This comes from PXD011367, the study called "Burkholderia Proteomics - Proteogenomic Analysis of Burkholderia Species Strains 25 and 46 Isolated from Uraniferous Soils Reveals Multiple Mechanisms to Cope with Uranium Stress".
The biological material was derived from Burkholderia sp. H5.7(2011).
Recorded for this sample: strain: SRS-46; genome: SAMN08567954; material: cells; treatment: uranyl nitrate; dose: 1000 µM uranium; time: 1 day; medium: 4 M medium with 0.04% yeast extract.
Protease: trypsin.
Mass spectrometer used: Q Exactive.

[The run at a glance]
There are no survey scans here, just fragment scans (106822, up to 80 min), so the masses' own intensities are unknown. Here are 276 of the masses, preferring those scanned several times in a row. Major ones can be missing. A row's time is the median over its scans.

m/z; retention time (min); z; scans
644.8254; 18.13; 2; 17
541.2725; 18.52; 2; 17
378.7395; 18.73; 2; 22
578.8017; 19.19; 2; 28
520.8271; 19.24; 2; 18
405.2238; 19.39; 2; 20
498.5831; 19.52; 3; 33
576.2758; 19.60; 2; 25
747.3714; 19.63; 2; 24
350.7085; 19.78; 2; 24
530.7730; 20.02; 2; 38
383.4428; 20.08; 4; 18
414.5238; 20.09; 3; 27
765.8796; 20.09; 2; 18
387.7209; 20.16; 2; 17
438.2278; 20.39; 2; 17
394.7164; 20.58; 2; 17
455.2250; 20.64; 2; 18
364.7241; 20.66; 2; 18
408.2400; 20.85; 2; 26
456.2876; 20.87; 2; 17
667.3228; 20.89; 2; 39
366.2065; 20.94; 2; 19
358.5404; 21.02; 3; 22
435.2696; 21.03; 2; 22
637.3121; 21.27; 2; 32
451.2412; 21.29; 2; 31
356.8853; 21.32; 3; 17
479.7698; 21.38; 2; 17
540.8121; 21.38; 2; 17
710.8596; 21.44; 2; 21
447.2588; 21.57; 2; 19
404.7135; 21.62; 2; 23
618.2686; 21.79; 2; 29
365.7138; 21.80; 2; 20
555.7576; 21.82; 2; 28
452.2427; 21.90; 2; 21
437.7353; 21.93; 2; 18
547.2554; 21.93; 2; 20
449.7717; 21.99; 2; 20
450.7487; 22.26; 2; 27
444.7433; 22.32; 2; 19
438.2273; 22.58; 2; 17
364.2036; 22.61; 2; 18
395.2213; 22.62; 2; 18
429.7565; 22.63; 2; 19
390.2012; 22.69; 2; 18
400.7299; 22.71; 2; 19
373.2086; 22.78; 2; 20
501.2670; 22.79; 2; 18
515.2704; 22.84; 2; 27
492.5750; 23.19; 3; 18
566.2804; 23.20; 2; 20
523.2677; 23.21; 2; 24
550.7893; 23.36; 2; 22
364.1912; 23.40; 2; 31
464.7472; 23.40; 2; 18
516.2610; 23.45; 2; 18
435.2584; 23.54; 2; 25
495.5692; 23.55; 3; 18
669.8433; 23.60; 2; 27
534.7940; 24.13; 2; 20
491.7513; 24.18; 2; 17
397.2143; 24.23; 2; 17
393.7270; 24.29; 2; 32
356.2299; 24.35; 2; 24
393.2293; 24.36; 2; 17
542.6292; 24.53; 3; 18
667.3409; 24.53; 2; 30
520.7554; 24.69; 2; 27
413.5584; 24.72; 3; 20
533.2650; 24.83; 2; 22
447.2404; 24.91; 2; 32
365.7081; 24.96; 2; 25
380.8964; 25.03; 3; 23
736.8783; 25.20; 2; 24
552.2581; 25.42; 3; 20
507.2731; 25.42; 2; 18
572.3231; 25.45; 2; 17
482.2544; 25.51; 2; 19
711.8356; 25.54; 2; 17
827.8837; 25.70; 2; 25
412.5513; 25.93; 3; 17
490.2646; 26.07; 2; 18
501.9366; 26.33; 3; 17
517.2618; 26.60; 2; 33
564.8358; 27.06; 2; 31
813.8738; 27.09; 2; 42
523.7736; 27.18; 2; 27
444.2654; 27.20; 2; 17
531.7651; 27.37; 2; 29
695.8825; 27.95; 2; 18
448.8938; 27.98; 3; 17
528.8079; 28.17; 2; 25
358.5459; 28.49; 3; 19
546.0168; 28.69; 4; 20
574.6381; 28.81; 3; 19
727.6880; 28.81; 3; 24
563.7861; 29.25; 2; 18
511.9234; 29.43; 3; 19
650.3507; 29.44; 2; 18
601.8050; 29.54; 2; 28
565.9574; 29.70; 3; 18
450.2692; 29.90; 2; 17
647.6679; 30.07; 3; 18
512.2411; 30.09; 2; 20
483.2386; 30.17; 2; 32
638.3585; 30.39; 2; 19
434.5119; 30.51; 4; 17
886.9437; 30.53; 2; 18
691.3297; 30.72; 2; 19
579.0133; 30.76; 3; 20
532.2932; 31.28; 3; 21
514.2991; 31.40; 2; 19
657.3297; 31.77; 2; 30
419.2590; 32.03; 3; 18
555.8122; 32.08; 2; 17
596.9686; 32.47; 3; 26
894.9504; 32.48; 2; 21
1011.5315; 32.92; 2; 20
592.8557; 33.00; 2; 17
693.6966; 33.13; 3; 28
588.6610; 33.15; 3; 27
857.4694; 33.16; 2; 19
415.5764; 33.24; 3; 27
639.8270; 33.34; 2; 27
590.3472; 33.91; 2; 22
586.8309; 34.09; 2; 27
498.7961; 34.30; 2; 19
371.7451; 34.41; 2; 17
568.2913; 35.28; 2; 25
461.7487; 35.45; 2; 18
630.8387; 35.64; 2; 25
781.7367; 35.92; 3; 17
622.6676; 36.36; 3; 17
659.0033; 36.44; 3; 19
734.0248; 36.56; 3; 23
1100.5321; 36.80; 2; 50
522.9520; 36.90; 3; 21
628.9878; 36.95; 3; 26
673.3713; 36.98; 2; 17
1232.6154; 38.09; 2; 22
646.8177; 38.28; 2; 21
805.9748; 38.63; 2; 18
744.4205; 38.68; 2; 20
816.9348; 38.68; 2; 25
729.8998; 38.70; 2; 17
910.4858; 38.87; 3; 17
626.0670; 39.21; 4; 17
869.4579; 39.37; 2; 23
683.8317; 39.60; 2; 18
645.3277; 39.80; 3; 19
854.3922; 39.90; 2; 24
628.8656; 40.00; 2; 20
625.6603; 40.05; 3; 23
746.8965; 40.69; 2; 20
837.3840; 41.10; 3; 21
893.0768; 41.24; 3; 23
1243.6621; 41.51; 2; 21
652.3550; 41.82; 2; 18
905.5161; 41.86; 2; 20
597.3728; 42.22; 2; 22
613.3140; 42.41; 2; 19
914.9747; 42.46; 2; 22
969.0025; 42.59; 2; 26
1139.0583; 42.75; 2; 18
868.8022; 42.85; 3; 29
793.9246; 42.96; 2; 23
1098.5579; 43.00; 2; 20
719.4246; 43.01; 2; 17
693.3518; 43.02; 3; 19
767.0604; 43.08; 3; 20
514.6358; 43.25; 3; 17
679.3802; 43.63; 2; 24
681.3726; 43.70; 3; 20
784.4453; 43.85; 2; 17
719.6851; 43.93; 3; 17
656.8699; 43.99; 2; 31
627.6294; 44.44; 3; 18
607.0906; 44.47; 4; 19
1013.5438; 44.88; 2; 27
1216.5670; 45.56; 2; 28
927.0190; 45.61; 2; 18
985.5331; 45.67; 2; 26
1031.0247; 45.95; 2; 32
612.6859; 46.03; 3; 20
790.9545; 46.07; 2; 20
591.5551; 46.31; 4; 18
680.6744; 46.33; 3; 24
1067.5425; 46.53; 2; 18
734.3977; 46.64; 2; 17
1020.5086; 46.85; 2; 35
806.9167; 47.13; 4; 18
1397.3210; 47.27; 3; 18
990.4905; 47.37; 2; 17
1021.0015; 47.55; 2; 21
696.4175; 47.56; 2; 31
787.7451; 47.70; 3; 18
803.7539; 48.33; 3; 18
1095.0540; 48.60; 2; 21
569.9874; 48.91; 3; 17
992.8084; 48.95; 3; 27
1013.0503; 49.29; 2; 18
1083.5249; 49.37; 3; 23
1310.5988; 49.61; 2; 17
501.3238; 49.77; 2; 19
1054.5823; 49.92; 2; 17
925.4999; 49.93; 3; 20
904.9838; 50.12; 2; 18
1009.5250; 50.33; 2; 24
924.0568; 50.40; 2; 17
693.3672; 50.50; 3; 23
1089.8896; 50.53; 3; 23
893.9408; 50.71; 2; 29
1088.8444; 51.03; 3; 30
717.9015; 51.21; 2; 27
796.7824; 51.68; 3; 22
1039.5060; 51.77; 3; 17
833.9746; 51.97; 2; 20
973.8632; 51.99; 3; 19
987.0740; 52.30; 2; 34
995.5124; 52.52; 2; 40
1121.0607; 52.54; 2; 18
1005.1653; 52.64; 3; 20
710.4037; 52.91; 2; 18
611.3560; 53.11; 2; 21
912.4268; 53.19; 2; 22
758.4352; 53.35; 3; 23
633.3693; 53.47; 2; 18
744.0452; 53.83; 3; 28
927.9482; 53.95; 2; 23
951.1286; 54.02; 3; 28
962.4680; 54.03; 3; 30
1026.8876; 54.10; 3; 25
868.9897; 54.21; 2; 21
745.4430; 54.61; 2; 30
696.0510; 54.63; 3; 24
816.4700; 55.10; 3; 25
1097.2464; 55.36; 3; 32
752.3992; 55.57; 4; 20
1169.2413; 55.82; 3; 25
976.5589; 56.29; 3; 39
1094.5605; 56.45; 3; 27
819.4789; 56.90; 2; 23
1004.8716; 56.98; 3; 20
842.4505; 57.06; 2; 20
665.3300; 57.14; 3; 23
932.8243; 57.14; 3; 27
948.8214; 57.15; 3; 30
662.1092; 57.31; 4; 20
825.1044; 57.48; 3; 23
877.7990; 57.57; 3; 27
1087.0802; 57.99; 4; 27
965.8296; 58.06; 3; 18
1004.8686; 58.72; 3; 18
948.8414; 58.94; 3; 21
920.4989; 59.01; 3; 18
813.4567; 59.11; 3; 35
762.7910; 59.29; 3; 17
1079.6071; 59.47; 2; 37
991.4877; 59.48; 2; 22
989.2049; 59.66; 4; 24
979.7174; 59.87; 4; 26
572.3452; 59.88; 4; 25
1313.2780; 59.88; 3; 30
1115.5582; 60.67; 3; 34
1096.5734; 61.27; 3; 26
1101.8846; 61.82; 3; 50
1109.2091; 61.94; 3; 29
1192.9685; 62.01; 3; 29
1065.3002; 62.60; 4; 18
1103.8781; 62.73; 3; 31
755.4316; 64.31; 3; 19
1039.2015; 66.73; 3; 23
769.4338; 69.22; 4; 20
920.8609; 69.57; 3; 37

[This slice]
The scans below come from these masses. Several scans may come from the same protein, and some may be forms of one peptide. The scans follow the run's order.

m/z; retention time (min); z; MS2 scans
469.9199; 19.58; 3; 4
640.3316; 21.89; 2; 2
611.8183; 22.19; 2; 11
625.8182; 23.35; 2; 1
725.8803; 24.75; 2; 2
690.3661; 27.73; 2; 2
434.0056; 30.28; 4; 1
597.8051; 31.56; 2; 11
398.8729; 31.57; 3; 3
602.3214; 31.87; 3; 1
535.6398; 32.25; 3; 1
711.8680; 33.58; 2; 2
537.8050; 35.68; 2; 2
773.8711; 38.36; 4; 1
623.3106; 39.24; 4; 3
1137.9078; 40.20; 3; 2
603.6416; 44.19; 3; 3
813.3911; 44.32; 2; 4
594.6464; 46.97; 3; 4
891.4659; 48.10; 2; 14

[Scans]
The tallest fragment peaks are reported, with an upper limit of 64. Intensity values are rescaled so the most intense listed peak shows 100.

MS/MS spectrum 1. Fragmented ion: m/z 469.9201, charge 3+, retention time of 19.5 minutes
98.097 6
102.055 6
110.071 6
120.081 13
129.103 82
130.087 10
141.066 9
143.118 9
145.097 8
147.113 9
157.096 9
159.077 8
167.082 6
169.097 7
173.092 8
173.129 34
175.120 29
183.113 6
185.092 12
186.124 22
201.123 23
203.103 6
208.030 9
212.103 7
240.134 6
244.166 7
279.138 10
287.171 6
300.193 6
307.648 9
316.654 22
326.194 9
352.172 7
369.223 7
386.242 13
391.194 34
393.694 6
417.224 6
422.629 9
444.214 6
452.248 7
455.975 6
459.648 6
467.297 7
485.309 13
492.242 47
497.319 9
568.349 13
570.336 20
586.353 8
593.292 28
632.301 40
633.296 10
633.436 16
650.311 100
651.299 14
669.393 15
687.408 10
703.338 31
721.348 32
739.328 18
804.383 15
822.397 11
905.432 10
Ion assignments:
| m/z | ion |
|---|---|
| 102.06 | imm. E |
| 141.07 | GT-H2O internal |
| 145.10 | TA-CO internal |
| 159.08 | GT internal |
| 169.10 | b2-NH3 |
| 173.09 | TA internal |
| 173.13 | TV-CO internal |
| 175.12 | y1 |
| 183.11 | TV-H2O internal |
| 185.09 | TT-H2O internal |
| 186.12 | b2 |
| 201.12 | TV internal |
| 203.10 | TT internal |
| 287.17 | b3 |
| 300.19 | TVV internal |
| 316.65 | y6-H2O(2+) |
| 352.17 | y7-H2O(2+) |
| 386.24 | b4 |
| 391.19 | y3 |
| 467.30 | b5-H2O |
| 485.31 | b5 |
| 492.24 | y4 |
| 568.35 | b6-H2O |
| 586.35 | b6 |
| 593.29 | y5 |
| 632.30 | y6-H2O |
| 650.31 | y6 |
| 669.39 | b7-H2O |
| 687.41 | b7 |
| 703.34 | y7-H2O |
| 721.35 | y7 |
| 804.38 | y8-H2O |
| 822.40 | y8 |
| 905.43 | y9-H2O |
Top hit: GKTVVTTAGTTSER [99%]
Source protein: ABC transporter (WJ33_09160, A0A103QP50, Burkholderia ubonensis)

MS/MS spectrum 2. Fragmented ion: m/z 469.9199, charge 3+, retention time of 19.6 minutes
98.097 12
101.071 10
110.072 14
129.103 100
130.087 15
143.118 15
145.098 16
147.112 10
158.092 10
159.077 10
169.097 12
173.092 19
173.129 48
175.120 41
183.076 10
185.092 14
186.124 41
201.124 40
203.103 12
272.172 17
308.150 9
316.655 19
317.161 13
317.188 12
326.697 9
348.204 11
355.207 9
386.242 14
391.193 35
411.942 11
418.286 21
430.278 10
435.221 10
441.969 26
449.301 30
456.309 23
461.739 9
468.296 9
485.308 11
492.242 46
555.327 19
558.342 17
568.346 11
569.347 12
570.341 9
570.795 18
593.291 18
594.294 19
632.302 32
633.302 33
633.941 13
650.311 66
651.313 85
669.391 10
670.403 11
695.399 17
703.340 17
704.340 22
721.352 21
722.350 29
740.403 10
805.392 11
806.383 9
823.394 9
The same precursor as scan 1 and at about the same time. Shared peaks include that scan's b4, b5, y1, y3, y4, y5, y6 and y7.
Ion assignments:
| m/z | ion |
|---|---|
| 158.09 | y1-NH3 |
| 169.10 | b2-NH3 |
| 175.12 | y1 |
| 186.12 | b2 |
| 316.66 | y6-H2O(2+) |
| 386.24 | b4 |
| 391.19 | y3 |
| 485.31 | b5 |
| 492.24 | y4 |
| 568.35 | b6-H2O |
| 593.29 | y5 |
| 632.30 | y6-H2O |
| 650.31 | y6 |
| 669.39 | b7-H2O |
| 703.34 | y7-H2O |
| 721.35 | y7 |
Top hit: GKTVVTTAGTTSER [99%]
Source protein: ABC transporter (WJ33_09160, A0A103QP50, Burkholderia ubonensis)

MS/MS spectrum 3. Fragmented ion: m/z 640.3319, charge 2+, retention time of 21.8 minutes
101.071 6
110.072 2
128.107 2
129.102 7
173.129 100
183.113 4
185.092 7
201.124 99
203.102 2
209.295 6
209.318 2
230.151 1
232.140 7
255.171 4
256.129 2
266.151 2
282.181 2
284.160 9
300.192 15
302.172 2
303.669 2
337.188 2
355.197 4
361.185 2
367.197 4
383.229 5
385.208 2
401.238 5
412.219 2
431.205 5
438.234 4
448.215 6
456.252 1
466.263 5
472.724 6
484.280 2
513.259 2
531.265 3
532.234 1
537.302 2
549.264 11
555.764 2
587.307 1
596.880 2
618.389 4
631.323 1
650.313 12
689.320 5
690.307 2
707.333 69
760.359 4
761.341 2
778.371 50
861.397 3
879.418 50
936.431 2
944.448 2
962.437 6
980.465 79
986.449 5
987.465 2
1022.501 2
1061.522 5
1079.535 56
Ion assignments:
| m/z | ion |
|---|---|
| 173.13 | a2 |
| 183.11 | b2-H2O |
| 185.09 | TT-H2O internal |
| 201.12 | b2 |
| 203.10 | TT internal |
| 282.18 | b3-H2O |
| 284.16 | VTT-H2O internal |
| 300.19 | b3 |
| 302.17 | VTT internal |
| 361.19 | y2 |
| 383.23 | b4-H2O |
| 401.24 | b4 |
| 431.21 | y8-H2O(2+) |
| 448.22 | y3 |
| 484.28 | b5-H2O |
| 531.27 | y10-H2O(2+) |
| 532.23 | y4-NH3 |
| 549.26 | y4 |
| 631.32 | p-H2O(2+) |
| 650.31 | y5 |
| 689.32 | y6-H2O |
| 690.31 | y6-NH3 |
| 707.33 | y6 |
| 760.36 | y7-H2O |
| 761.34 | y7-NH3 |
| 778.37 | y7 |
| 879.42 | y8 |
| 980.47 | y9 |
| 1061.52 | y10-H2O |
| 1079.54 | y10 |
Top hit: TVVTTAGTTSE[+57.0215]R [40%]; or another sequence or form [60%]
Source protein: ABC transporter (WJ33_09160, A0A103QP50, Burkholderia ubonensis), if the peptide is right

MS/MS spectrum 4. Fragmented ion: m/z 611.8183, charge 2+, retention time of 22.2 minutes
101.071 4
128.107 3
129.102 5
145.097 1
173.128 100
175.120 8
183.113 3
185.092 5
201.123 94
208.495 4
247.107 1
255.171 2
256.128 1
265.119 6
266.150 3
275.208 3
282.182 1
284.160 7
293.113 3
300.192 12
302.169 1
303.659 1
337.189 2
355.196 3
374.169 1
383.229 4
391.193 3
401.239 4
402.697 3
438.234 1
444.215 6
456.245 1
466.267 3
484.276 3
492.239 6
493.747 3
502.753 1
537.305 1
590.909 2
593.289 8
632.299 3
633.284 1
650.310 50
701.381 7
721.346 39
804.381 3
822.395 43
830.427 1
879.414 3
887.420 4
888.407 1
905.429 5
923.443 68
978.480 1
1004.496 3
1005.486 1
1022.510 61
Relative to scan 2, the neutral mass is about 185.12 Da lighter. The peaks in common include scan 2's y1, y3, y4, y5, y6 and y7. Moved by the same mass: that scan's b4 to 201.12 (b2 here), b5 to 300.19 (b3 here).
Ion assignments:
| m/z | ion |
|---|---|
| 173.13 | a2 |
| 175.12 | y1 |
| 183.11 | b2-H2O |
| 201.12 | b2 |
| 282.18 | b3-H2O |
| 284.16 | VTT-H2O internal |
| 300.19 | b3 |
| 302.17 | VTT internal |
| 374.17 | y3-NH3 |
| 383.23 | b4-H2O |
| 391.19 | y3 |
| 401.24 | b4 |
| 402.70 | y8-H2O(2+) |
| 484.28 | b5-H2O |
| 492.24 | y4 |
| 502.75 | y10-H2O(2+) |
| 593.29 | y5 |
| 632.30 | y6-H2O |
| 633.28 | y6-NH3 |
| 650.31 | y6 |
| 721.35 | y7 |
| 804.38 | y8-H2O |
| 822.40 | y8 |
| 905.43 | y9-H2O |
| 923.44 | y9 |
| 1004.50 | y10-H2O |
| 1005.49 | y10-NH3 |
| 1022.51 | y10 |
Top hit: TVVTTAGTTSER [99%]
Source protein: ABC transporter (WJ33_09160, A0A103QP50, Burkholderia ubonensis)

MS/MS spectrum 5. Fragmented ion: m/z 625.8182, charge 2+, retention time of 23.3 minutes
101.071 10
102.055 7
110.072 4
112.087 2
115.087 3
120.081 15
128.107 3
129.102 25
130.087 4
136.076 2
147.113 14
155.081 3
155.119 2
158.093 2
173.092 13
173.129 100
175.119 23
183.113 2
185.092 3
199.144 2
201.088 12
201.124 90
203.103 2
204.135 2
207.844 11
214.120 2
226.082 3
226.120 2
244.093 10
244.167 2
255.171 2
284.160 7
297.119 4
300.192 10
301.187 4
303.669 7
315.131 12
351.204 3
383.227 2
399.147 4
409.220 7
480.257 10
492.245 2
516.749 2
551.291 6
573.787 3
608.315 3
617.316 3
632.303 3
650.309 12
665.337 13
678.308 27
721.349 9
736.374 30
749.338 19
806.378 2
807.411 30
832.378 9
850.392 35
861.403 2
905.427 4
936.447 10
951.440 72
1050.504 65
Against scan 4, this peptide measures about 28.00 Da heavier. Recurring here: scan 4's b2, b3, y1, y4, y6 and y7. Shifted by that mass: that scan's y8 to 850.39, y9 to 951.44, y10 to 1050.50.
Ion assignments:
| m/z | ion |
|---|---|
| 102.06 | imm. E |
| 112.09 | imm. R-NH3 |
| 158.09 | y1-NH3 |
| 173.09 | T[+27.9949]A-CO internal |
| 173.13 | a2 |
| 175.12 | y1 |
| 183.11 | b2-H2O |
| 185.09 | TT-H2O internal |
| 199.14 | VV internal |
| 201.09 | T[+27.9949]A internal |
| 201.12 | b2 |
| 203.10 | TT internal |
| 300.19 | b3 |
| 383.23 | b4-H2O |
| 492.25 | y4 |
| 516.75 | y10-H2O(2+) |
| 632.30 | y6-H2O |
| 650.31 | y6 |
| 721.35 | y7 |
| 832.38 | y8-H2O |
| 850.39 | y8 |
| 951.44 | y9 |
| 1050.50 | y10 |
Top hit: TVVTT[+27.9949]AGTTSER [75%]; or TVVTTAGT[+27.9949]TSER [10%]; or another sequence or form [15%]
The site of the modification is ambiguous.
Source protein: ABC transporter (WJ33_09160, A0A103QP50, Burkholderia ubonensis)

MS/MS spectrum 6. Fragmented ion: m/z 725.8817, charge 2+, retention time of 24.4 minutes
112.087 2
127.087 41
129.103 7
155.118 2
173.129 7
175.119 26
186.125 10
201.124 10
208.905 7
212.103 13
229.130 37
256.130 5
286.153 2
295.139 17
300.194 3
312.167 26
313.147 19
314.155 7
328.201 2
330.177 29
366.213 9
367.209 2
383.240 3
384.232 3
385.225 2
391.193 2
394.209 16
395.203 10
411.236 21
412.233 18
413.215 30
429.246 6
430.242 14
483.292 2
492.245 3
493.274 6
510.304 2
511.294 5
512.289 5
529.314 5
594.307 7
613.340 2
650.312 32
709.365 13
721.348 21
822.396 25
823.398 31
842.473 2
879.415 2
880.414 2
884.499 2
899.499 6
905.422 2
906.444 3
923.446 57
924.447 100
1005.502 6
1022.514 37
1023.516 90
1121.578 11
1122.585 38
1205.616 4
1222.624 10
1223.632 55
Compared with scan 1, the neutral mass is about 43.01 Da heavier. The peaks in common include that scan's y1, y3, y4, y6, y7 and y8. Moved by the same mass: that scan's b2 to 229.13, b3 to 330.18, b4 to 429.25.
Ion assignments:
| m/z | ion |
|---|---|
| 112.09 | imm. R-NH3 |
| 175.12 | y1 |
| 212.10 | b2-NH3 |
| 229.13 | b2 |
| 286.15 | y2-H2O |
| 300.19 | TVV internal |
| 312.17 | b3-H2O |
| 313.15 | b3-NH3 |
| 330.18 | b3 |
| 391.19 | y3 |
| 411.24 | b4-H2O |
| 429.25 | b4 |
| 492.25 | y4 |
| 510.30 | b5-H2O |
| 650.31 | y6 |
| 721.35 | y7 |
| 822.40 | y8 |
| 923.45 | y9 |
| 1022.51 | y10 |
| 1121.58 | y11 |
| 1222.62 | y12 |
Top hit: GK[+43.0058]TVVTTAGTTSER [75%]; or [+43.0058]-GKTVVTTAGTTSER [15%]
The site of the modification is ambiguous.
Source protein: ABC transporter (WJ33_09160, A0A103QP50, Burkholderia ubonensis)

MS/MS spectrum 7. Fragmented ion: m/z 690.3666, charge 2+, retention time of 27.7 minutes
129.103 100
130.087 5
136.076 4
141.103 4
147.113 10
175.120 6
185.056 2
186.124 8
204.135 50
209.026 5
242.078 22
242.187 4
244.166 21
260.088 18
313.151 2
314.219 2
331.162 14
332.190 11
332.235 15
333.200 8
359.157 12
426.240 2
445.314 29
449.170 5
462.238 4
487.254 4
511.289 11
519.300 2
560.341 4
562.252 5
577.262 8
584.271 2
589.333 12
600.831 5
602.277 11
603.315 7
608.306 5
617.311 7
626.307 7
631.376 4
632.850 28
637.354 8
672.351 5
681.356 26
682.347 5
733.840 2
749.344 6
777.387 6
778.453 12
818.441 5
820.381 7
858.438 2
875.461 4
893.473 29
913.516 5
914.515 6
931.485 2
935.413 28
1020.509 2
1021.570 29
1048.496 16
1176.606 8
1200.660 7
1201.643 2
Ion assignments:
| m/z | ion |
|---|---|
| 129.10 | y1-H2O |
| 130.09 | y1-NH3 |
| 147.11 | y1 |
| 185.06 | b2-H2O |
| 186.12 | y2-H2O |
| 204.14 | y2 |
| 242.08 | b3-H2O |
| 242.19 | LK internal |
| 260.09 | b3 |
| 314.22 | y3-H2O |
| 331.16 | a4 |
| 359.16 | b4 |
| 445.31 | y4 |
| 449.17 | DFAD internal |
| 462.24 | KDFA internal |
| 487.25 | b5 |
| 511.29 | y9(2+) |
| 560.34 | y5 |
| 584.27 | b6-H2O |
| 589.33 | y11(2+) |
| 602.28 | b6 |
| 608.31 | b12-H2O(2+) |
| 617.31 | b12(2+) |
| 631.38 | y6 |
| 632.85 | y12(2+) |
| 681.36 | p-H2O(2+) |
| 749.34 | b7 |
| 778.45 | y7 |
| 820.38 | b8 |
| 875.46 | y8-H2O |
| 893.47 | y8 |
| 935.41 | b9 |
| 1020.51 | a10 |
| 1021.57 | y9 |
| 1048.50 | b10 |
Top hit: DSGVKDFADLKGK [99%]
Source protein: ABC transporter (WJ33_09160, A0A103QP50, Burkholderia ubonensis)

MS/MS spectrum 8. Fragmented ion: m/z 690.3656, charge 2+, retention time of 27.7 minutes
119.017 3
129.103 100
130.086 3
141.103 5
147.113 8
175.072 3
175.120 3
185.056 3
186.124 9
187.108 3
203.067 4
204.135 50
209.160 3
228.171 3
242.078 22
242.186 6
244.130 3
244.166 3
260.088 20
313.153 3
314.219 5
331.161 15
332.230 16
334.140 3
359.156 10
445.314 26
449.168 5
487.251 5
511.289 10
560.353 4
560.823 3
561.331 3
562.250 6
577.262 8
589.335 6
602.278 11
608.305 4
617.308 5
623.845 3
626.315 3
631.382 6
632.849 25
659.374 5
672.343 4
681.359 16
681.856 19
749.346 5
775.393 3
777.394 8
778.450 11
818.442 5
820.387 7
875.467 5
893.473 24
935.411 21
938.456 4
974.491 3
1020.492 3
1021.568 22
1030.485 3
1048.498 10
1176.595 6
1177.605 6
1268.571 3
Same precursor as scan 7 and at about the same time. Recurring here: that scan's y4, y6, y7, y8, y9, y9(2+), y11(2+) and y12(2+).
Ion assignments:
| m/z | ion |
|---|---|
| 129.10 | y1-H2O |
| 130.09 | y1-NH3 |
| 147.11 | y1 |
| 175.07 | a2 |
| 185.06 | b2-H2O |
| 186.12 | y2-H2O |
| 187.11 | y2-NH3 |
| 203.07 | b2 |
| 204.14 | y2 |
| 228.17 | VK internal |
| 242.08 | b3-H2O |
| 242.19 | LK internal |
| 244.13 | KD internal |
| 260.09 | b3 |
| 314.22 | y3-H2O |
| 331.16 | a4 |
| 332.23 | y3 |
| 334.14 | DFA internal |
| 359.16 | b4 |
| 445.31 | y4 |
| 449.17 | DFAD internal |
| 487.25 | b5 |
| 511.29 | y9(2+) |
| 560.82 | y10(2+) |
| 589.34 | y11(2+) |
| 602.28 | b6 |
| 608.31 | b12-H2O(2+) |
| 617.31 | b12(2+) |
| 623.85 | y12-H2O(2+) |
| 631.38 | y6 |
| 632.85 | y12(2+) |
| 681.36 | p-H2O(2+) |
| 681.86 | p-NH3(2+) |
| 749.35 | b7 |
| 778.45 | y7 |
| 820.39 | b8 |
| 875.47 | y8-H2O |
| 893.47 | y8 |
| 935.41 | b9 |
| 1021.57 | y9 |
| 1030.49 | b10-H2O |
| 1048.50 | b10 |
| 1176.60 | b11 |
| 1177.61 | b11 iso1 |
Top hit: DSGVKDFADLKGK [99%]
Source protein: ABC transporter (WJ33_09160, A0A103QP50, Burkholderia ubonensis)

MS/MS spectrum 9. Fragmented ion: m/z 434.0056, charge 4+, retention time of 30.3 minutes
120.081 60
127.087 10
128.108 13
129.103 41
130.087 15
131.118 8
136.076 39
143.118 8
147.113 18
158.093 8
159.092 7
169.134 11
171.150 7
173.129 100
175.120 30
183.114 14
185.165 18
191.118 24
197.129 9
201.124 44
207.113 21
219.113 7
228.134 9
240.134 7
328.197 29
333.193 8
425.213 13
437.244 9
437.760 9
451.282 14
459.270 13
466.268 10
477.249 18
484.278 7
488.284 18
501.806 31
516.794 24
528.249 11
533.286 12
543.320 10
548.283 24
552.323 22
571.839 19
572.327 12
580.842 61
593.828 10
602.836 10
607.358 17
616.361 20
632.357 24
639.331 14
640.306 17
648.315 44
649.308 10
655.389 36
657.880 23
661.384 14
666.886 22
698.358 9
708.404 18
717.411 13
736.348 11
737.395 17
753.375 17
Ion assignments:
| m/z | ion |
|---|---|
| 129.10 | y1-H2O |
| 130.09 | y1-NH3 |
| 147.11 | y1 |
| 173.13 | a2 |
| 183.11 | b2-H2O |
| 201.12 | b2 |
| 451.28 | y7(2+) |
| 484.28 | b5-H2O |
| 501.81 | y8(2+) |
| 543.32 | y9-H2O(2+) |
| 552.32 | y9(2+) |
| 571.84 | y10-H2O(2+) |
| 572.33 | y10-NH3(2+) |
| 580.84 | y10(2+) |
| 607.36 | y11-H2O(2+) |
| 616.36 | y11(2+) |
| 657.88 | y12-H2O(2+) |
| 666.89 | y12(2+) |
| 708.40 | y13-H2O(2+) |
| 717.41 | y13(2+) |
Top hit: TVVTTAGTTSERLLRK [99%]
Source protein: ABC transporter (WJ33_09160, A0A103QP50, Burkholderia ubonensis)

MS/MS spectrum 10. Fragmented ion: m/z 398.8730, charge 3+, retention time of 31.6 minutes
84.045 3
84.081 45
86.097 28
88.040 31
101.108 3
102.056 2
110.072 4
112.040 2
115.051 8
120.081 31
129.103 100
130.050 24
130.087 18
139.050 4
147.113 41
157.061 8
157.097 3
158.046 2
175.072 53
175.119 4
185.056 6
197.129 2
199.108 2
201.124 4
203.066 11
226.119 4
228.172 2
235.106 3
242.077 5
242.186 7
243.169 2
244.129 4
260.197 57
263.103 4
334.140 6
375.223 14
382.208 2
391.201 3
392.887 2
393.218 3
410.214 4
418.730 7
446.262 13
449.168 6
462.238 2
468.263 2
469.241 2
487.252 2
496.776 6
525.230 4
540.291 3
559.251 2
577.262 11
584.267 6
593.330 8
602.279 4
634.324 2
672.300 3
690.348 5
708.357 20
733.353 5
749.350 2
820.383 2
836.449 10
Compared with scan 8, this peptide measures about 185.12 Da lighter. Recurring here: that scan's b2, b5, b6, b7, b8 and y1. Moved by the same mass: scan 8's y4 to 260.20 (y2 here), y6 to 446.26 (y4 here), y7 to 593.33 (y5 here), y8 to 708.36 (y6 here), y9 to 836.45 (y7 here).
Ion assignments:
| m/z | ion |
|---|---|
| 84.08 | imm. K-NH3 |
| 86.10 | imm. L/I |
| 88.04 | a1 |
| 101.11 | imm. K |
| 120.08 | imm. F |
| 129.10 | y1-H2O |
| 130.09 | y1-NH3 |
| 147.11 | y1 |
| 157.10 | GV internal |
| 175.07 | a2 |
| 185.06 | b2-H2O |
| 203.07 | b2 |
| 228.17 | VK internal |
| 235.11 | DF-CO internal |
| 242.08 | b3-H2O |
| 242.19 | y2-H2O |
| 243.17 | y2-NH3 |
| 244.13 | b5(2+) |
| 260.20 | y2 |
| 263.10 | DF internal |
| 334.14 | DFA internal |
| 375.22 | y3 |
| 391.20 | KDF internal |
| 410.21 | y7-NH3(2+) |
| 418.73 | y7(2+) |
| 446.26 | y4 |
| 449.17 | DFAD internal |
| 462.24 | KDFA internal |
| 468.26 | y8(2+) |
| 469.24 | b5-H2O |
| 487.25 | b5 |
| 496.78 | y9(2+) |
| 540.29 | y10(2+) |
| 584.27 | b6-H2O |
| 593.33 | y5 |
| 602.28 | b6 |
| 690.35 | y6-H2O |
| 708.36 | y6 |
| 749.35 | b7 |
| 820.38 | b8 |
| 836.45 | y7 |
Top hit: DSGVKDFADLK [99%]
Source protein: ABC transporter (WJ33_09160, A0A103QP50, Burkholderia ubonensis)

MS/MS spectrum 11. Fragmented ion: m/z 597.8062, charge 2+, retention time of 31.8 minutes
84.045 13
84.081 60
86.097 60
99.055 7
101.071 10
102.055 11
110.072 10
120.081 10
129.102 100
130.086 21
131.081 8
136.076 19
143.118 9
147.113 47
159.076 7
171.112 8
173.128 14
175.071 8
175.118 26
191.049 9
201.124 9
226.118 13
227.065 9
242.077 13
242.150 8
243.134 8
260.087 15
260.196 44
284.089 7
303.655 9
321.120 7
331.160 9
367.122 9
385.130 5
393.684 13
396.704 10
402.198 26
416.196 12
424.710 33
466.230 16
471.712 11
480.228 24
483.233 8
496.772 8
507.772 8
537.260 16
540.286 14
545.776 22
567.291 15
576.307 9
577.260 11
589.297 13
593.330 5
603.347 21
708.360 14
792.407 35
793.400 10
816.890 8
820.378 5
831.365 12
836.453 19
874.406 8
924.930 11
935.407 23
The same neutral mass as scan 10, at another charge and at about the same time. The peaks in common include scan 10's b8, y1, y2, y5, y6, y7, y9(2+) and y10(2+).
Ion assignments:
| m/z | ion |
|---|---|
| 84.08 | imm. K-NH3 |
| 86.10 | imm. L/I |
| 120.08 | imm. F |
| 129.10 | y1-H2O |
| 130.09 | y1-NH3 |
| 147.11 | y1 |
| 175.07 | a2 |
| 242.08 | b3-H2O |
| 260.09 | b3 |
| 260.20 | y2 |
| 496.77 | y9(2+) |
| 540.29 | y10(2+) |
| 576.31 | y5-NH3 |
| 589.30 | p-NH3(2+) |
| 593.33 | y5 |
| 708.36 | y6 |
| 820.38 | b8 |
| 836.45 | y7 |
| 935.41 | b9 |
Top hit: DSGVKDFADLK [99%]
Source protein: ABC transporter (WJ33_09160, A0A103QP50, Burkholderia ubonensis)

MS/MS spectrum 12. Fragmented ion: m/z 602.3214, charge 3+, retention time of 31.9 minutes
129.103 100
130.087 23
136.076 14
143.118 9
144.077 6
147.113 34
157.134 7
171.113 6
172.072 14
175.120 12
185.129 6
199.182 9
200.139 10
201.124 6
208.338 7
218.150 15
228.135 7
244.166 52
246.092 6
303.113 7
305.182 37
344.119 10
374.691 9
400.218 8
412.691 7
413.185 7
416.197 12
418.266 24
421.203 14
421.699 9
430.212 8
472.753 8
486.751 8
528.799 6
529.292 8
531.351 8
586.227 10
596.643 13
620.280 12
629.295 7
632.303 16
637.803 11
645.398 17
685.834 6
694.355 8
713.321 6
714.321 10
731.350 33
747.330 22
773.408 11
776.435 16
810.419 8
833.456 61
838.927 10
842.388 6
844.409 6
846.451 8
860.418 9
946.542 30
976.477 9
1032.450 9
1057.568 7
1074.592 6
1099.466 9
Ion assignments:
| m/z | ion |
|---|---|
| 129.10 | y1-H2O |
| 130.09 | y1-NH3 |
| 143.12 | LG-CO internal |
| 147.11 | y1 |
| 171.11 | LG internal |
| 200.14 | y2-H2O |
| 201.12 | y2-NH3 |
| 218.15 | y2 |
| 228.14 | NI internal |
| 246.09 | MN internal |
| 303.11 | GMN internal |
| 305.18 | y3 |
| 344.12 | NND internal |
| 416.20 | LGMN internal |
| 418.27 | y4 |
| 421.20 | b7-H2O(2+) |
| 421.70 | b7-NH3(2+) |
| 430.21 | b7(2+) |
| 486.75 | b8(2+) |
| 528.80 | y10-H2O(2+) |
| 529.29 | y10-NH3(2+) |
| 531.35 | y5 |
| 586.23 | b5-NH3 |
| 596.64 | p-NH3(3+) |
| 629.30 | b11-NH3(2+) |
| 637.80 | b11(2+) |
| 645.40 | y6 |
| 685.83 | b12-NH3(2+) |
| 714.32 | b6-NH3 |
| 731.35 | b6 |
| 773.41 | y14(2+) |
| 776.44 | y7 |
| 833.46 | y8 |
| 838.93 | y15(2+) |
| 842.39 | b7-NH3 |
| 946.54 | y9 |
| 1057.57 | y10-NH3 |
| 1074.59 | y10 |
Top hit: KMNNDKQLGMNIISAK [99%]
Source protein: ABC transporter (WJ33_09160, A0A103QP50, Burkholderia ubonensis)

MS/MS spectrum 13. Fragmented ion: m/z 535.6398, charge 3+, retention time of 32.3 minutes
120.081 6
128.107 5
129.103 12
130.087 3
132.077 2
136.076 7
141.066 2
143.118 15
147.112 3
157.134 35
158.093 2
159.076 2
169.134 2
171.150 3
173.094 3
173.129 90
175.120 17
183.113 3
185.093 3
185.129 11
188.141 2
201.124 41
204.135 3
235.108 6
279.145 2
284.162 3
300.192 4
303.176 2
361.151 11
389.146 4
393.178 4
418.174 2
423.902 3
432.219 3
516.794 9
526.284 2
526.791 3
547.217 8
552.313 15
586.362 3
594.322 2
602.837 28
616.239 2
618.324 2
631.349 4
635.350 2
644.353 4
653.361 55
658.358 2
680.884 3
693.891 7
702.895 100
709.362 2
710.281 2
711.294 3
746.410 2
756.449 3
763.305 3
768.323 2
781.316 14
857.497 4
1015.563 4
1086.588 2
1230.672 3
Relative to scan 9, the neutral mass is about 128.10 Da lighter. Recurring here: scan 9's b2. Shifted by that mass, divided by the ion's charge: scan 9's y10(2+) to 516.79 (y9(2+) here), y11(2+) to 552.31 (y10(2+) here), y12(2+) to 602.84 (y11(2+) here), y13(2+) to 653.36 (y12(2+) here).
Ion assignments:
| m/z | ion |
|---|---|
| 141.07 | GT-H2O internal |
| 158.09 | y1-NH3 |
| 159.08 | GT internal |
| 173.09 | TA internal |
| 173.13 | a2 |
| 175.12 | y1 |
| 183.11 | b2-H2O |
| 201.12 | b2 |
| 300.19 | b3 |
| 516.79 | y9(2+) |
| 552.31 | y10(2+) |
| 594.32 | y11-NH3(2+) |
| 602.84 | y11(2+) |
| 644.35 | y12-H2O(2+) |
| 653.36 | y12(2+) |
| 693.89 | y13-H2O(2+) |
| 702.90 | y13(2+) |
| 1015.56 | y9-NH3 |
| 1086.59 | y10-NH3 |
Top hit: TVVTTAGTTSERLLR [90%]
Source protein: ABC transporter (WJ33_09160, A0A103QP50, Burkholderia ubonensis)

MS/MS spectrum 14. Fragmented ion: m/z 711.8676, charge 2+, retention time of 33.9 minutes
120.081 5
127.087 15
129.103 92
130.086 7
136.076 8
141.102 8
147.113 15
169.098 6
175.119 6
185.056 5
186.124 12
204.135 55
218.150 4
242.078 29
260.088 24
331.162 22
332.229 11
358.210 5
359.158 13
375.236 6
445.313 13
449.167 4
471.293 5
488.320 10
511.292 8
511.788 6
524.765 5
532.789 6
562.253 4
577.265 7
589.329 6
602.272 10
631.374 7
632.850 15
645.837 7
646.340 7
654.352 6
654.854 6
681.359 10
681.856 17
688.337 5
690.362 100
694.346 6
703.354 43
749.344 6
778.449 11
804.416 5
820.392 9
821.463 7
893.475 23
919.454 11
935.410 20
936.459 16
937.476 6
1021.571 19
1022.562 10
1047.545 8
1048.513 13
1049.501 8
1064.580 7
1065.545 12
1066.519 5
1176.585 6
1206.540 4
Relative to scan 7, the neutral mass is about 43.00 Da heavier. Recurring here: scan 7's b4, b6, b7, b8, b9, b10, y1 and y2. Moved by the same mass, divided by the ion's charge: that scan's y4 to 488.32, y7 to 821.46, y9 to 1064.58, y9(2+) to 532.79, y12(2+) to 654.35.
Ion assignments:
| m/z | ion |
|---|---|
| 120.08 | imm. F |
| 129.10 | y1-H2O |
| 130.09 | y1-NH3 |
| 147.11 | y1 |
| 185.06 | b2-H2O |
| 186.12 | y2-H2O |
| 204.14 | y2 |
| 242.08 | b3-H2O |
| 260.09 | b3 |
| 331.16 | a4 |
| 358.21 | y3-NH3 |
| 359.16 | b4 |
| 375.24 | y3 |
| 449.17 | DFAD internal |
| 471.29 | y4-NH3 |
| 488.32 | y4 |
| 532.79 | y9(2+) |
| 602.27 | b6 |
| 645.84 | y12-NH3(2+) |
| 646.34 | y12-NH3(2+) iso1 |
| 654.35 | y12(2+) |
| 654.85 | y12(2+) iso1 |
| 703.35 | p-NH3(2+) |
| 749.34 | b7 |
| 804.42 | y7-NH3 |
| 820.39 | b8 |
| 821.46 | y7 |
| 919.45 | y8-NH3 |
| 935.41 | b9 |
| 1047.55 | y9-NH3 |
| 1048.51 | b10 |
| 1064.58 | y9 |
Top hit: DSGVKDFADLK[+43.0058]GK [85%]; or another sequence or form [15%]
Source protein: ABC transporter (WJ33_09160, A0A103QP50, Burkholderia ubonensis)

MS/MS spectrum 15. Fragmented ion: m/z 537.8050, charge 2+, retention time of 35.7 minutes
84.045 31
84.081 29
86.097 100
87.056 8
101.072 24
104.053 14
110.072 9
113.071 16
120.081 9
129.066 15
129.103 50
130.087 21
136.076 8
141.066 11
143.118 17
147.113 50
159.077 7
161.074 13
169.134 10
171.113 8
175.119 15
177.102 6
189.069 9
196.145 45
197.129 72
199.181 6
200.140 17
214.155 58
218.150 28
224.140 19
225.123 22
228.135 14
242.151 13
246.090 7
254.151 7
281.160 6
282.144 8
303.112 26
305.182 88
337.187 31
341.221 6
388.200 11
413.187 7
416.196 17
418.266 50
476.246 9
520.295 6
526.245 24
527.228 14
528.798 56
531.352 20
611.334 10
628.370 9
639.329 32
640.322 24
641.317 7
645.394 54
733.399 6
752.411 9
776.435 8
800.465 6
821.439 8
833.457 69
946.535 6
Against scan 12, this peptide measures about 730.35 Da lighter. The peaks in common include scan 12's y2, y3, y4, y5, y6, y7, y8 and y9.
Ion assignments:
| m/z | ion |
|---|---|
| 84.05 | imm. Q-NH3 |
| 84.08 | imm. K-NH3 |
| 86.10 | imm. L/I |
| 87.06 | imm. N |
| 101.07 | a1 |
| 104.05 | imm. M |
| 129.10 | y1-H2O |
| 130.09 | y1-NH3 |
| 141.07 | SA-H2O internal |
| 143.12 | LG-CO internal |
| 147.11 | y1 |
| 159.08 | SA internal |
| 161.07 | GM-CO internal |
| 171.11 | LG internal |
| 189.07 | GM internal |
| 200.14 | y2-H2O |
| 214.16 | a2 |
| 218.15 | y2 |
| 224.14 | b2-H2O |
| 225.12 | b2-NH3 |
| 228.14 | NI internal |
| 242.15 | b2 |
| 246.09 | MN internal |
| 281.16 | b3-H2O |
| 282.14 | b3-NH3 |
| 303.11 | GMN internal |
| 305.18 | y3 |
| 341.22 | NII internal |
| 413.19 | b4-NH3 |
| 416.20 | LGMN internal |
| 418.27 | y4 |
| 526.25 | b5-H2O |
| 527.23 | b5-NH3 |
| 528.80 | p-H2O(2+) |
| 531.35 | y5 |
| 628.37 | y6-NH3 |
| 639.33 | b6-H2O |
| 645.39 | y6 |
| 752.41 | b7-H2O |
| 776.44 | y7 |
| 833.46 | y8 |
| 946.54 | y9 |
Top hit: QLGMNIISAK [99%]
Source protein: ABC transporter (WJ33_09160, A0A103QP50, Burkholderia ubonensis)

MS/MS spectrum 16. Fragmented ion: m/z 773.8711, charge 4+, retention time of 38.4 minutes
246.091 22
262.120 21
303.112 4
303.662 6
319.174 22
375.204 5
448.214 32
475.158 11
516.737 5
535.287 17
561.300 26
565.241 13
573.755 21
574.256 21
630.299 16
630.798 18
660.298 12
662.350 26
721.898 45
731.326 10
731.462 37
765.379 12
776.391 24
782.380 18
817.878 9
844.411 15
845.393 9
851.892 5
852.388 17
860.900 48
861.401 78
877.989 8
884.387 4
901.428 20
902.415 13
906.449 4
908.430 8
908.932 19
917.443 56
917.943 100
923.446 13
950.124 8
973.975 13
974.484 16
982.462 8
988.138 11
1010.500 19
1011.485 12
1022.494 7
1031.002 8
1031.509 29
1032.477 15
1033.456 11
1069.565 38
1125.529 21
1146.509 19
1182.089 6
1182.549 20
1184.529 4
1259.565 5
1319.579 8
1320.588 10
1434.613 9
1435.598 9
Ion assignments:
| m/z | ion |
|---|---|
| 246.09 | b2 |
| 262.12 | FN internal |
| 303.11 | GMN internal |
| 319.17 | y3 |
| 448.21 | y4 |
| 475.16 | b4 |
| 516.74 | b9(2+) |
| 561.30 | y5 |
| 565.24 | b10-NH3(2+) |
| 573.76 | b10(2+) |
| 574.26 | y16(3+) |
| 630.30 | b11(2+) |
| 630.80 | b11(2+) iso1 |
| 660.30 | y12(2+) |
| 662.35 | y6 |
| 731.33 | b6 |
| 776.39 | y7 |
| 844.41 | b7 |
| 851.89 | y16-H2O(2+) |
| 852.39 | y16-NH3(2+) |
| 860.90 | y16(2+) |
| 861.40 | y16(2+) iso1 |
| 884.39 | b8-NH3 |
| 901.43 | b8 |
| 906.45 | y8-NH3 |
| 908.43 | y17-H2O(2+) |
| 908.93 | y17-NH3(2+) |
| 917.44 | y17(2+) |
| 917.94 | y17(2+) iso1 |
| 923.45 | y8 |
| 973.98 | y18(2+) |
| 974.48 | y18(2+) iso1 |
| 1010.50 | y9 |
| 1022.49 | y19-NH3(2+) |
| 1031.00 | y19(2+) |
| 1032.48 | b9 |
| 1033.46 | b19-NH3(2+) |
| 1125.53 | y10 |
| 1146.51 | b10 |
| 1182.55 | y11 |
| 1259.57 | b11 |
| 1319.58 | y12 |
| 1320.59 | y12 iso1 |
| 1434.61 | y13 |
Top hit: MNNDKQLGMNIISAKDHGDSFNTLESGR [99%]
Source protein: ABC transporter (WJ33_09160, A0A103QP50, Burkholderia ubonensis)

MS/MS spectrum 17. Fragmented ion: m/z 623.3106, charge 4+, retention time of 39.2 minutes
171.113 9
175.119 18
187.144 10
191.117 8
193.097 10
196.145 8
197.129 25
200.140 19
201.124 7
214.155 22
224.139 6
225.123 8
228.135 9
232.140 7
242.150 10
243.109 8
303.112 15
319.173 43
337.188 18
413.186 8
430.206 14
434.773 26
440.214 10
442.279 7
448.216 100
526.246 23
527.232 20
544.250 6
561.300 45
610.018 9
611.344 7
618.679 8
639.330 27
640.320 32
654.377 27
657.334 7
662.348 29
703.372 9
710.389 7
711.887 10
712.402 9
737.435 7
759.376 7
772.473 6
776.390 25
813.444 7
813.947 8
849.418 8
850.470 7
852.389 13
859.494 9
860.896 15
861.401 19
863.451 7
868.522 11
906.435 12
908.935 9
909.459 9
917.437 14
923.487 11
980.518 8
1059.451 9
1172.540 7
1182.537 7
Compared with scan 16, the neutral mass is about 602.24 Da lighter. Recurring here: that scan's y3, y4, y5, y6, y7, y11, y16(2+) and y17(2+). Moved by the same mass: that scan's b11 to 657.33 (b6 here).
Ion assignments:
| m/z | ion |
|---|---|
| 171.11 | LG internal |
| 175.12 | y1 |
| 200.14 | AK internal |
| 201.12 | IS internal |
| 214.16 | a2 |
| 224.14 | b2-H2O |
| 225.12 | b2-NH3 |
| 228.14 | NI internal |
| 232.14 | y2 |
| 242.15 | b2 |
| 303.11 | GMN internal |
| 319.17 | y3 |
| 413.19 | b4-NH3 |
| 430.21 | b4 |
| 448.22 | y4 |
| 526.25 | b5-H2O |
| 527.23 | b5-NH3 |
| 544.25 | b5 |
| 561.30 | y5 |
| 639.33 | b6-H2O |
| 640.32 | b6-NH3 |
| 657.33 | b6 |
| 662.35 | y6 |
| 776.39 | y7 |
| 852.39 | y16-NH3(2+) |
| 860.90 | y16(2+) |
| 861.40 | y16(2+) iso1 |
| 906.44 | y8-NH3 |
| 908.94 | y17-NH3(2+) |
| 917.44 | y17(2+) |
| 1182.54 | y11 |
Top hit: QLGMNIISAKDHGDSFNTLESGR [99%]
Source protein: ABC transporter (WJ33_09160, A0A103QP50, Burkholderia ubonensis)

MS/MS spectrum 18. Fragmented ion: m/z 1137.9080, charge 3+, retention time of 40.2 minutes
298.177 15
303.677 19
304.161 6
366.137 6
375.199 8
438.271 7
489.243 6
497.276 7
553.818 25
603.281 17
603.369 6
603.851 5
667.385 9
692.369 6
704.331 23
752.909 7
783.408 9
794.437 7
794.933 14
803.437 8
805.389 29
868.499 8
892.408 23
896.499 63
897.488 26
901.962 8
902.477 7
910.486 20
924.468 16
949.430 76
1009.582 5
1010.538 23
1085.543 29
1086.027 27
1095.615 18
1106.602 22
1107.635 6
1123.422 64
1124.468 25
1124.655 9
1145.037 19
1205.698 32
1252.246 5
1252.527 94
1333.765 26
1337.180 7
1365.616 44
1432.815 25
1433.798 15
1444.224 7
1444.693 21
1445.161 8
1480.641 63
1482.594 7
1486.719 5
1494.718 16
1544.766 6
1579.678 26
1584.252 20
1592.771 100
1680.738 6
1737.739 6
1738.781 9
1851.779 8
Ion assignments:
| m/z | ion |
|---|---|
| 298.18 | PVT internal |
| 304.16 | y2 |
| 375.20 | y3 |
| 438.27 | PLVQ internal |
| 489.24 | y4 |
| 603.28 | y5 |
| 667.39 | b12(2+) |
| 704.33 | y6 |
| 805.39 | y7 |
| 892.41 | y8 |
| 949.43 | y9 |
| 1010.54 | b9 |
| 1106.60 | b10-NH3 |
| 1145.04 | y21(2+) |
| 1252.53 | y11 |
| 1333.77 | b12 |
| 1365.62 | y12 |
| 1432.82 | b13 |
| 1444.22 | y26(2+) |
| 1480.64 | y13 |
| 1494.72 | y27(2+) |
| 1579.68 | y14 |
| 1584.25 | y29-NH3(2+) |
| 1592.77 | y29(2+) |
| 1680.74 | y15 |
| 1737.74 | y16 |
| 1851.78 | y17 |
Top hit: NIPVTSQNRIPLVQNGTVDIE[+14.0157]C[+57.0215]GSTTNNAER [90%]
Source protein: ABC transporter (WJ33_09160, A0A103QP50, Burkholderia ubonensis)

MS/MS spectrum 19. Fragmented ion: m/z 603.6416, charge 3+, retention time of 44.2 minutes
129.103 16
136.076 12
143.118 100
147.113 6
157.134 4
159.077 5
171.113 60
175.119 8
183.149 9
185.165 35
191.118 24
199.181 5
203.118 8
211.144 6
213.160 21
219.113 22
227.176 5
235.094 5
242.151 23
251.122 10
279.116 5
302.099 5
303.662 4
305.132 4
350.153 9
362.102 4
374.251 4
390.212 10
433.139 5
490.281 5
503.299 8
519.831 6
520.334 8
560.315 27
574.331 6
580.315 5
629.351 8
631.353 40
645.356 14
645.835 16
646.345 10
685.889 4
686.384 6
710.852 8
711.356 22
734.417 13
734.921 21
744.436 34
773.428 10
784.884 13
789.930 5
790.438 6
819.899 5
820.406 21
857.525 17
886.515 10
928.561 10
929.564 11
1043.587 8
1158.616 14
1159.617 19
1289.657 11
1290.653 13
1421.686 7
Ion assignments:
| m/z | ion |
|---|---|
| 129.10 | y1-H2O |
| 143.12 | a2 |
| 147.11 | y1 |
| 171.11 | b2 |
| 191.12 | AF-CO internal |
| 199.18 | LL-CO internal |
| 219.11 | AF internal |
| 227.18 | LL internal |
| 242.15 | b3 |
| 251.12 | FM-CO internal |
| 279.12 | FM internal |
| 302.10 | DDA internal |
| 350.15 | AFM internal |
| 362.10 | MDD internal |
| 374.25 | y3 |
| 433.14 | MDDA internal |
| 503.30 | y4 |
| 560.32 | y5 |
| 631.35 | y6 |
| 710.85 | y13(2+) |
| 744.44 | y7 |
| 819.90 | y15(2+) |
| 857.53 | y8 |
| 928.56 | y9 |
| 929.56 | y9 iso1 |
| 1043.59 | y10 |
| 1158.62 | y11 |
| 1159.62 | y11 iso1 |
| 1289.66 | y12 |
| 1290.65 | y12 iso1 |
Top hit: AVAFMMDDALLAGERAK [99%]
Source protein: ABC transporter (WJ33_09160, A0A103QP50, Burkholderia ubonensis)

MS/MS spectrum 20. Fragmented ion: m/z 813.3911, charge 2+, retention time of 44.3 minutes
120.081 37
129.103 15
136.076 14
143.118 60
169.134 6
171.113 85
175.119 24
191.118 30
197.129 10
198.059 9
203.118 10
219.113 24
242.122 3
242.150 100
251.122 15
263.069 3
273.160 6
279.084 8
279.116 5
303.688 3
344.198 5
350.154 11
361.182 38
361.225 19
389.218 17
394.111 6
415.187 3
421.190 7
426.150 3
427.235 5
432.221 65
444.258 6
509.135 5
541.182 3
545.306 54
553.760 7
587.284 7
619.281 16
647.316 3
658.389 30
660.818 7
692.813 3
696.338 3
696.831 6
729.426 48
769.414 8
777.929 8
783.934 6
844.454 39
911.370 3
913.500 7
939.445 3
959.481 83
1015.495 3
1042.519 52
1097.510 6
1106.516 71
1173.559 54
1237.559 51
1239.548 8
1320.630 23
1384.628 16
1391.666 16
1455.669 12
Relative to scan 19, this peptide measures about 183.14 Da lighter. The peaks in common include scan 19's b2 and b3. Shifted by that mass, divided by the ion's charge: scan 19's y12 to 1106.52 (y10 here), y13(2+) to 619.28 (y11(2+) here).
Ion assignments:
| m/z | ion |
|---|---|
| 120.08 | imm. F |
| 143.12 | a2 |
| 171.11 | b2 |
| 175.12 | y1 |
| 191.12 | AF-CO internal |
| 219.11 | AF internal |
| 242.15 | b3 |
| 251.12 | FM-CO internal |
| 263.07 | M[+15.9949]D internal |
| 279.08 | MM[+15.9949] internal |
| 279.12 | FM internal |
| 350.15 | AFM internal |
| 361.18 | y3 |
| 361.23 | a4 |
| 389.22 | b4 |
| 394.11 | MM[+15.9949]D internal |
| 426.15 | FMM[+15.9949] internal |
| 432.22 | y4 |
| 509.14 | MM[+15.9949]DD internal |
| 541.18 | FMM[+15.9949]D internal |
| 545.31 | y5 |
| 553.76 | y10(2+) |
| 587.28 | y11-CH4SO(2+) |
| 619.28 | y11(2+) |
| 658.39 | y6 |
| 660.82 | y12-CH4SO(2+) |
| 692.81 | y12(2+) |
| 729.43 | y7 |
| 844.45 | y8 |
| 959.48 | y9 |
| 1042.52 | y10-CH4SO |
| 1106.52 | y10 |
| 1173.56 | y11-CH4SO |
| 1237.56 | y11 |
| 1320.63 | y12-CH4SO |
| 1384.63 | y12 |
| 1391.67 | y13-CH4SO |
| 1455.67 | y13 |
Top hit: AVAFMM[+15.9949]DDALLAGER [99%]
Source protein: ABC transporter (WJ33_09160, A0A103QP50, Burkholderia ubonensis)

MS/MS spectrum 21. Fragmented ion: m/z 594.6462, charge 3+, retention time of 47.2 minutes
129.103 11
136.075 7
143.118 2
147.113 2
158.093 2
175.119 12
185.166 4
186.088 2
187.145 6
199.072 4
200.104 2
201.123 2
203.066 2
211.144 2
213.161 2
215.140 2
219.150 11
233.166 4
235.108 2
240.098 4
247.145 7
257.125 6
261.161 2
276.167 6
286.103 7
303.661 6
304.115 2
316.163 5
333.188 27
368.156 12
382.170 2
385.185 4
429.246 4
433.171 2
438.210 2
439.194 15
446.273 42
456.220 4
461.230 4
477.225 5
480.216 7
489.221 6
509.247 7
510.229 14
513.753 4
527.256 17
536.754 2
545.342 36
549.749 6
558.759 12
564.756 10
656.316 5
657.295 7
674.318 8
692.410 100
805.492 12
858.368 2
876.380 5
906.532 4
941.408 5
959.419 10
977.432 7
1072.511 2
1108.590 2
Ion assignments:
| m/z | ion |
|---|---|
| 158.09 | y1-NH3 |
| 175.12 | y1 |
| 185.17 | VI-CO internal |
| 187.15 | TI-CO internal |
| 200.10 | QA internal |
| 203.07 | SD internal |
| 213.16 | VI internal |
| 215.14 | TI internal |
| 219.15 | FV-CO internal |
| 233.17 | IF-CO internal |
| 235.11 | FS internal |
| 240.10 | b2-NH3 |
| 247.15 | FV internal |
| 257.13 | b2 |
| 261.16 | IF internal |
| 276.17 | y2 |
| 286.10 | SDT-H2O internal |
| 304.12 | SDT internal |
| 316.16 | y3-NH3 |
| 333.19 | y3 |
| 368.16 | b3-NH3 |
| 385.19 | b3 |
| 429.25 | y4-NH3 |
| 438.21 | b4-H2O |
| 439.19 | b4-NH3 |
| 446.27 | y4 |
| 456.22 | b4 |
| 509.25 | b5-H2O |
| 510.23 | b5-NH3 |
| 527.26 | b5 |
| 545.34 | y5 |
| 656.32 | b6-H2O |
| 657.30 | b6-NH3 |
| 674.32 | b6 |
| 692.41 | y6 |
| 805.49 | y7 |
| 858.37 | b8-H2O |
| 876.38 | b8 |
| 906.53 | y8 |
| 959.42 | b9-H2O |
| 977.43 | b9 |
| 1072.51 | b10-H2O |
| 1108.59 | y10 |
Top hit: QQQAAFSDTIFVIGTR [99%]
Source protein: ABC transporter (WJ33_09160, A0A103QP50, Burkholderia ubonensis)

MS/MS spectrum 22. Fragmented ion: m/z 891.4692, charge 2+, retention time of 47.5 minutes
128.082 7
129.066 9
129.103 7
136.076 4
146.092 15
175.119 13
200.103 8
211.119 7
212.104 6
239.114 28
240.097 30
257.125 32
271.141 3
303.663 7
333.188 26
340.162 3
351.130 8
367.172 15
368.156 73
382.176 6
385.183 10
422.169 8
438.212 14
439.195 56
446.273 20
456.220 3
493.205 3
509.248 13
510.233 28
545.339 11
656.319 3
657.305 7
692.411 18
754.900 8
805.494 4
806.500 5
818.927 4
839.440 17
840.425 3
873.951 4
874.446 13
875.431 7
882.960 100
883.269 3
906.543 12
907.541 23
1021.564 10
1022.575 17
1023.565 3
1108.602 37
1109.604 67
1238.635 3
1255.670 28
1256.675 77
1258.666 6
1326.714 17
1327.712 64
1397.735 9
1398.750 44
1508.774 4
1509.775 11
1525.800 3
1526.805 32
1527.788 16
Same neutral mass as scan 21, in a different charge state and at about the same time. Shared peaks include scan 21's y1, y3, y4, y5, y6, y7, y8 and y10.
Ion assignments:
| m/z | ion |
|---|---|
| 175.12 | y1 |
| 200.10 | QA internal |
| 239.11 | b2-H2O |
| 240.10 | b2-NH3 |
| 257.13 | b2 |
| 271.14 | QAA internal |
| 333.19 | y3 |
| 367.17 | b3-H2O |
| 368.16 | b3-NH3 |
| 385.18 | b3 |
| 438.21 | b4-H2O |
| 439.20 | b4-NH3 |
| 446.27 | y4 |
| 456.22 | b4 |
| 509.25 | b5-H2O |
| 510.23 | b5-NH3 |
| 545.34 | y5 |
| 656.32 | b6-H2O |
| 657.31 | b6-NH3 |
| 692.41 | y6 |
| 805.49 | y7 |
| 818.93 | y15-NH3(2+) |
| 906.54 | y8 |
| 1021.56 | y9 |
| 1108.60 | y10 |
| 1238.64 | y11-NH3 |
| 1255.67 | y11 |
| 1326.71 | y12 |
| 1397.74 | y13 |
| 1508.77 | y14-NH3 |
| 1525.80 | y14 |
Top hit: QQQAAFSDTIFVIGTR [99%]
Source protein: ABC transporter (WJ33_09160, A0A103QP50, Burkholderia ubonensis)

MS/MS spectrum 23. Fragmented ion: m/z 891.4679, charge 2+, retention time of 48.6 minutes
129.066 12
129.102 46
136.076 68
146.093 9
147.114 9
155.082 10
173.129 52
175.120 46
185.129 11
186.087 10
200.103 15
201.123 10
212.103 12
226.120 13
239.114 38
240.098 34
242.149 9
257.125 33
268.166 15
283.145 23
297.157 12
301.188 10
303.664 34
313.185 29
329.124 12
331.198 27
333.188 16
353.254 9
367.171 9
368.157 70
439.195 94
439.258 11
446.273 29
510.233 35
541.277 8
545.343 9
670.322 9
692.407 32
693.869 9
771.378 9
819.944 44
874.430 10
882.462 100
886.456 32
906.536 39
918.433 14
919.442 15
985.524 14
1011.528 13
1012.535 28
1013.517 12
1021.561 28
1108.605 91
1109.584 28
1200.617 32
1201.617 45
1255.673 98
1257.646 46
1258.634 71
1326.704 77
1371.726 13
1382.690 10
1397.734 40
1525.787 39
Same precursor as scan 22. The peaks in common include that scan's y6, y8, y9, y10, y11, y12, y13 and y14.
Ion assignments:
| m/z | ion |
|---|---|
| 175.12 | y1 |
| 200.10 | QA internal |
| 239.11 | b2-H2O |
| 240.10 | b2-NH3 |
| 257.13 | b2 |
| 333.19 | y3 |
| 367.17 | b3-H2O |
| 368.16 | b3-NH3 |
| 439.20 | b4-NH3 |
| 446.27 | y4 |
| 510.23 | b5-NH3 |
| 545.34 | y5 |
| 692.41 | y6 |
| 882.46 | p-H2O(2+) |
| 906.54 | y8 |
| 1021.56 | y9 |
| 1108.61 | y10 |
| 1255.67 | y11 |
| 1326.70 | y12 |
| 1397.73 | y13 |
| 1525.79 | y14 |
Top hit: QQQAAFSDTIFVIGTR [99%]
Source protein: ABC transporter (WJ33_09160, A0A103QP50, Burkholderia ubonensis)

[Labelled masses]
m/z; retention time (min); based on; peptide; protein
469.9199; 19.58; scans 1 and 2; GKTVVTTAGTTSER; ABC transporter (A0A103QP50)
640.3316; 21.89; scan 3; TVVTTAGTTSE[+57.0215]R (only a guess); ABC transporter (A0A103QP50), if the peptide is right
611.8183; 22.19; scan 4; TVVTTAGTTSER; ABC transporter (A0A103QP50)
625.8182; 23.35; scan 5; TVVTT[+27.9949]AGTTSER (site uncertain); ABC transporter (A0A103QP50)
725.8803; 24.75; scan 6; GK[+43.0058]TVVTTAGTTSER (site uncertain); ABC transporter (A0A103QP50)
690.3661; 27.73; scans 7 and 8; DSGVKDFADLKGK; ABC transporter (A0A103QP50)
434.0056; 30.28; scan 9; TVVTTAGTTSERLLRK; ABC transporter (A0A103QP50)
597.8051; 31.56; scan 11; DSGVKDFADLK; ABC transporter (A0A103QP50)
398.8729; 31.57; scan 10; DSGVKDFADLK; ABC transporter (A0A103QP50)
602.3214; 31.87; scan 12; KMNNDKQLGMNIISAK; ABC transporter (A0A103QP50)
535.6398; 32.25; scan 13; TVVTTAGTTSERLLR; ABC transporter (A0A103QP50)
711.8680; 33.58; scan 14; DSGVKDFADLK[+43.0058]GK; ABC transporter (A0A103QP50)
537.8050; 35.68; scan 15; QLGMNIISAK; ABC transporter (A0A103QP50)
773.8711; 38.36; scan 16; MNNDKQLGMNIISAKDHGDSFNTLESGR; ABC transporter (A0A103QP50)
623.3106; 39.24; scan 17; QLGMNIISAKDHGDSFNTLESGR; ABC transporter (A0A103QP50)
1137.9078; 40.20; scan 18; NIPVTSQNRIPLVQNGTVDIE[+14.0157]C[+57.0215]GSTTNNAER; ABC transporter (A0A103QP50)
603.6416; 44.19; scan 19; AVAFMMDDALLAGERAK; ABC transporter (A0A103QP50)
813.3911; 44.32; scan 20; AVAFMM[+15.9949]DDALLAGER; ABC transporter (A0A103QP50)
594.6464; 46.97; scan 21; QQQAAFSDTIFVIGTR; ABC transporter (A0A103QP50)
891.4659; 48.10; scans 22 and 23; QQQAAFSDTIFVIGTR; ABC transporter (A0A103QP50)

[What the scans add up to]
- Scans 1, 2, 4, 5, 6, 7, 8, 9, 10, 11, 12, 13, 14, 15, 16, 17, 18, 19, 20, 21, 22 and 23: 14 peptides of ABC transporter (WJ33_09160, A0A103QP50, Burkholderia ubonensis). These scans cover residues 85-131 and 137-210 of its 297 residues. Scan 3 may belong here too.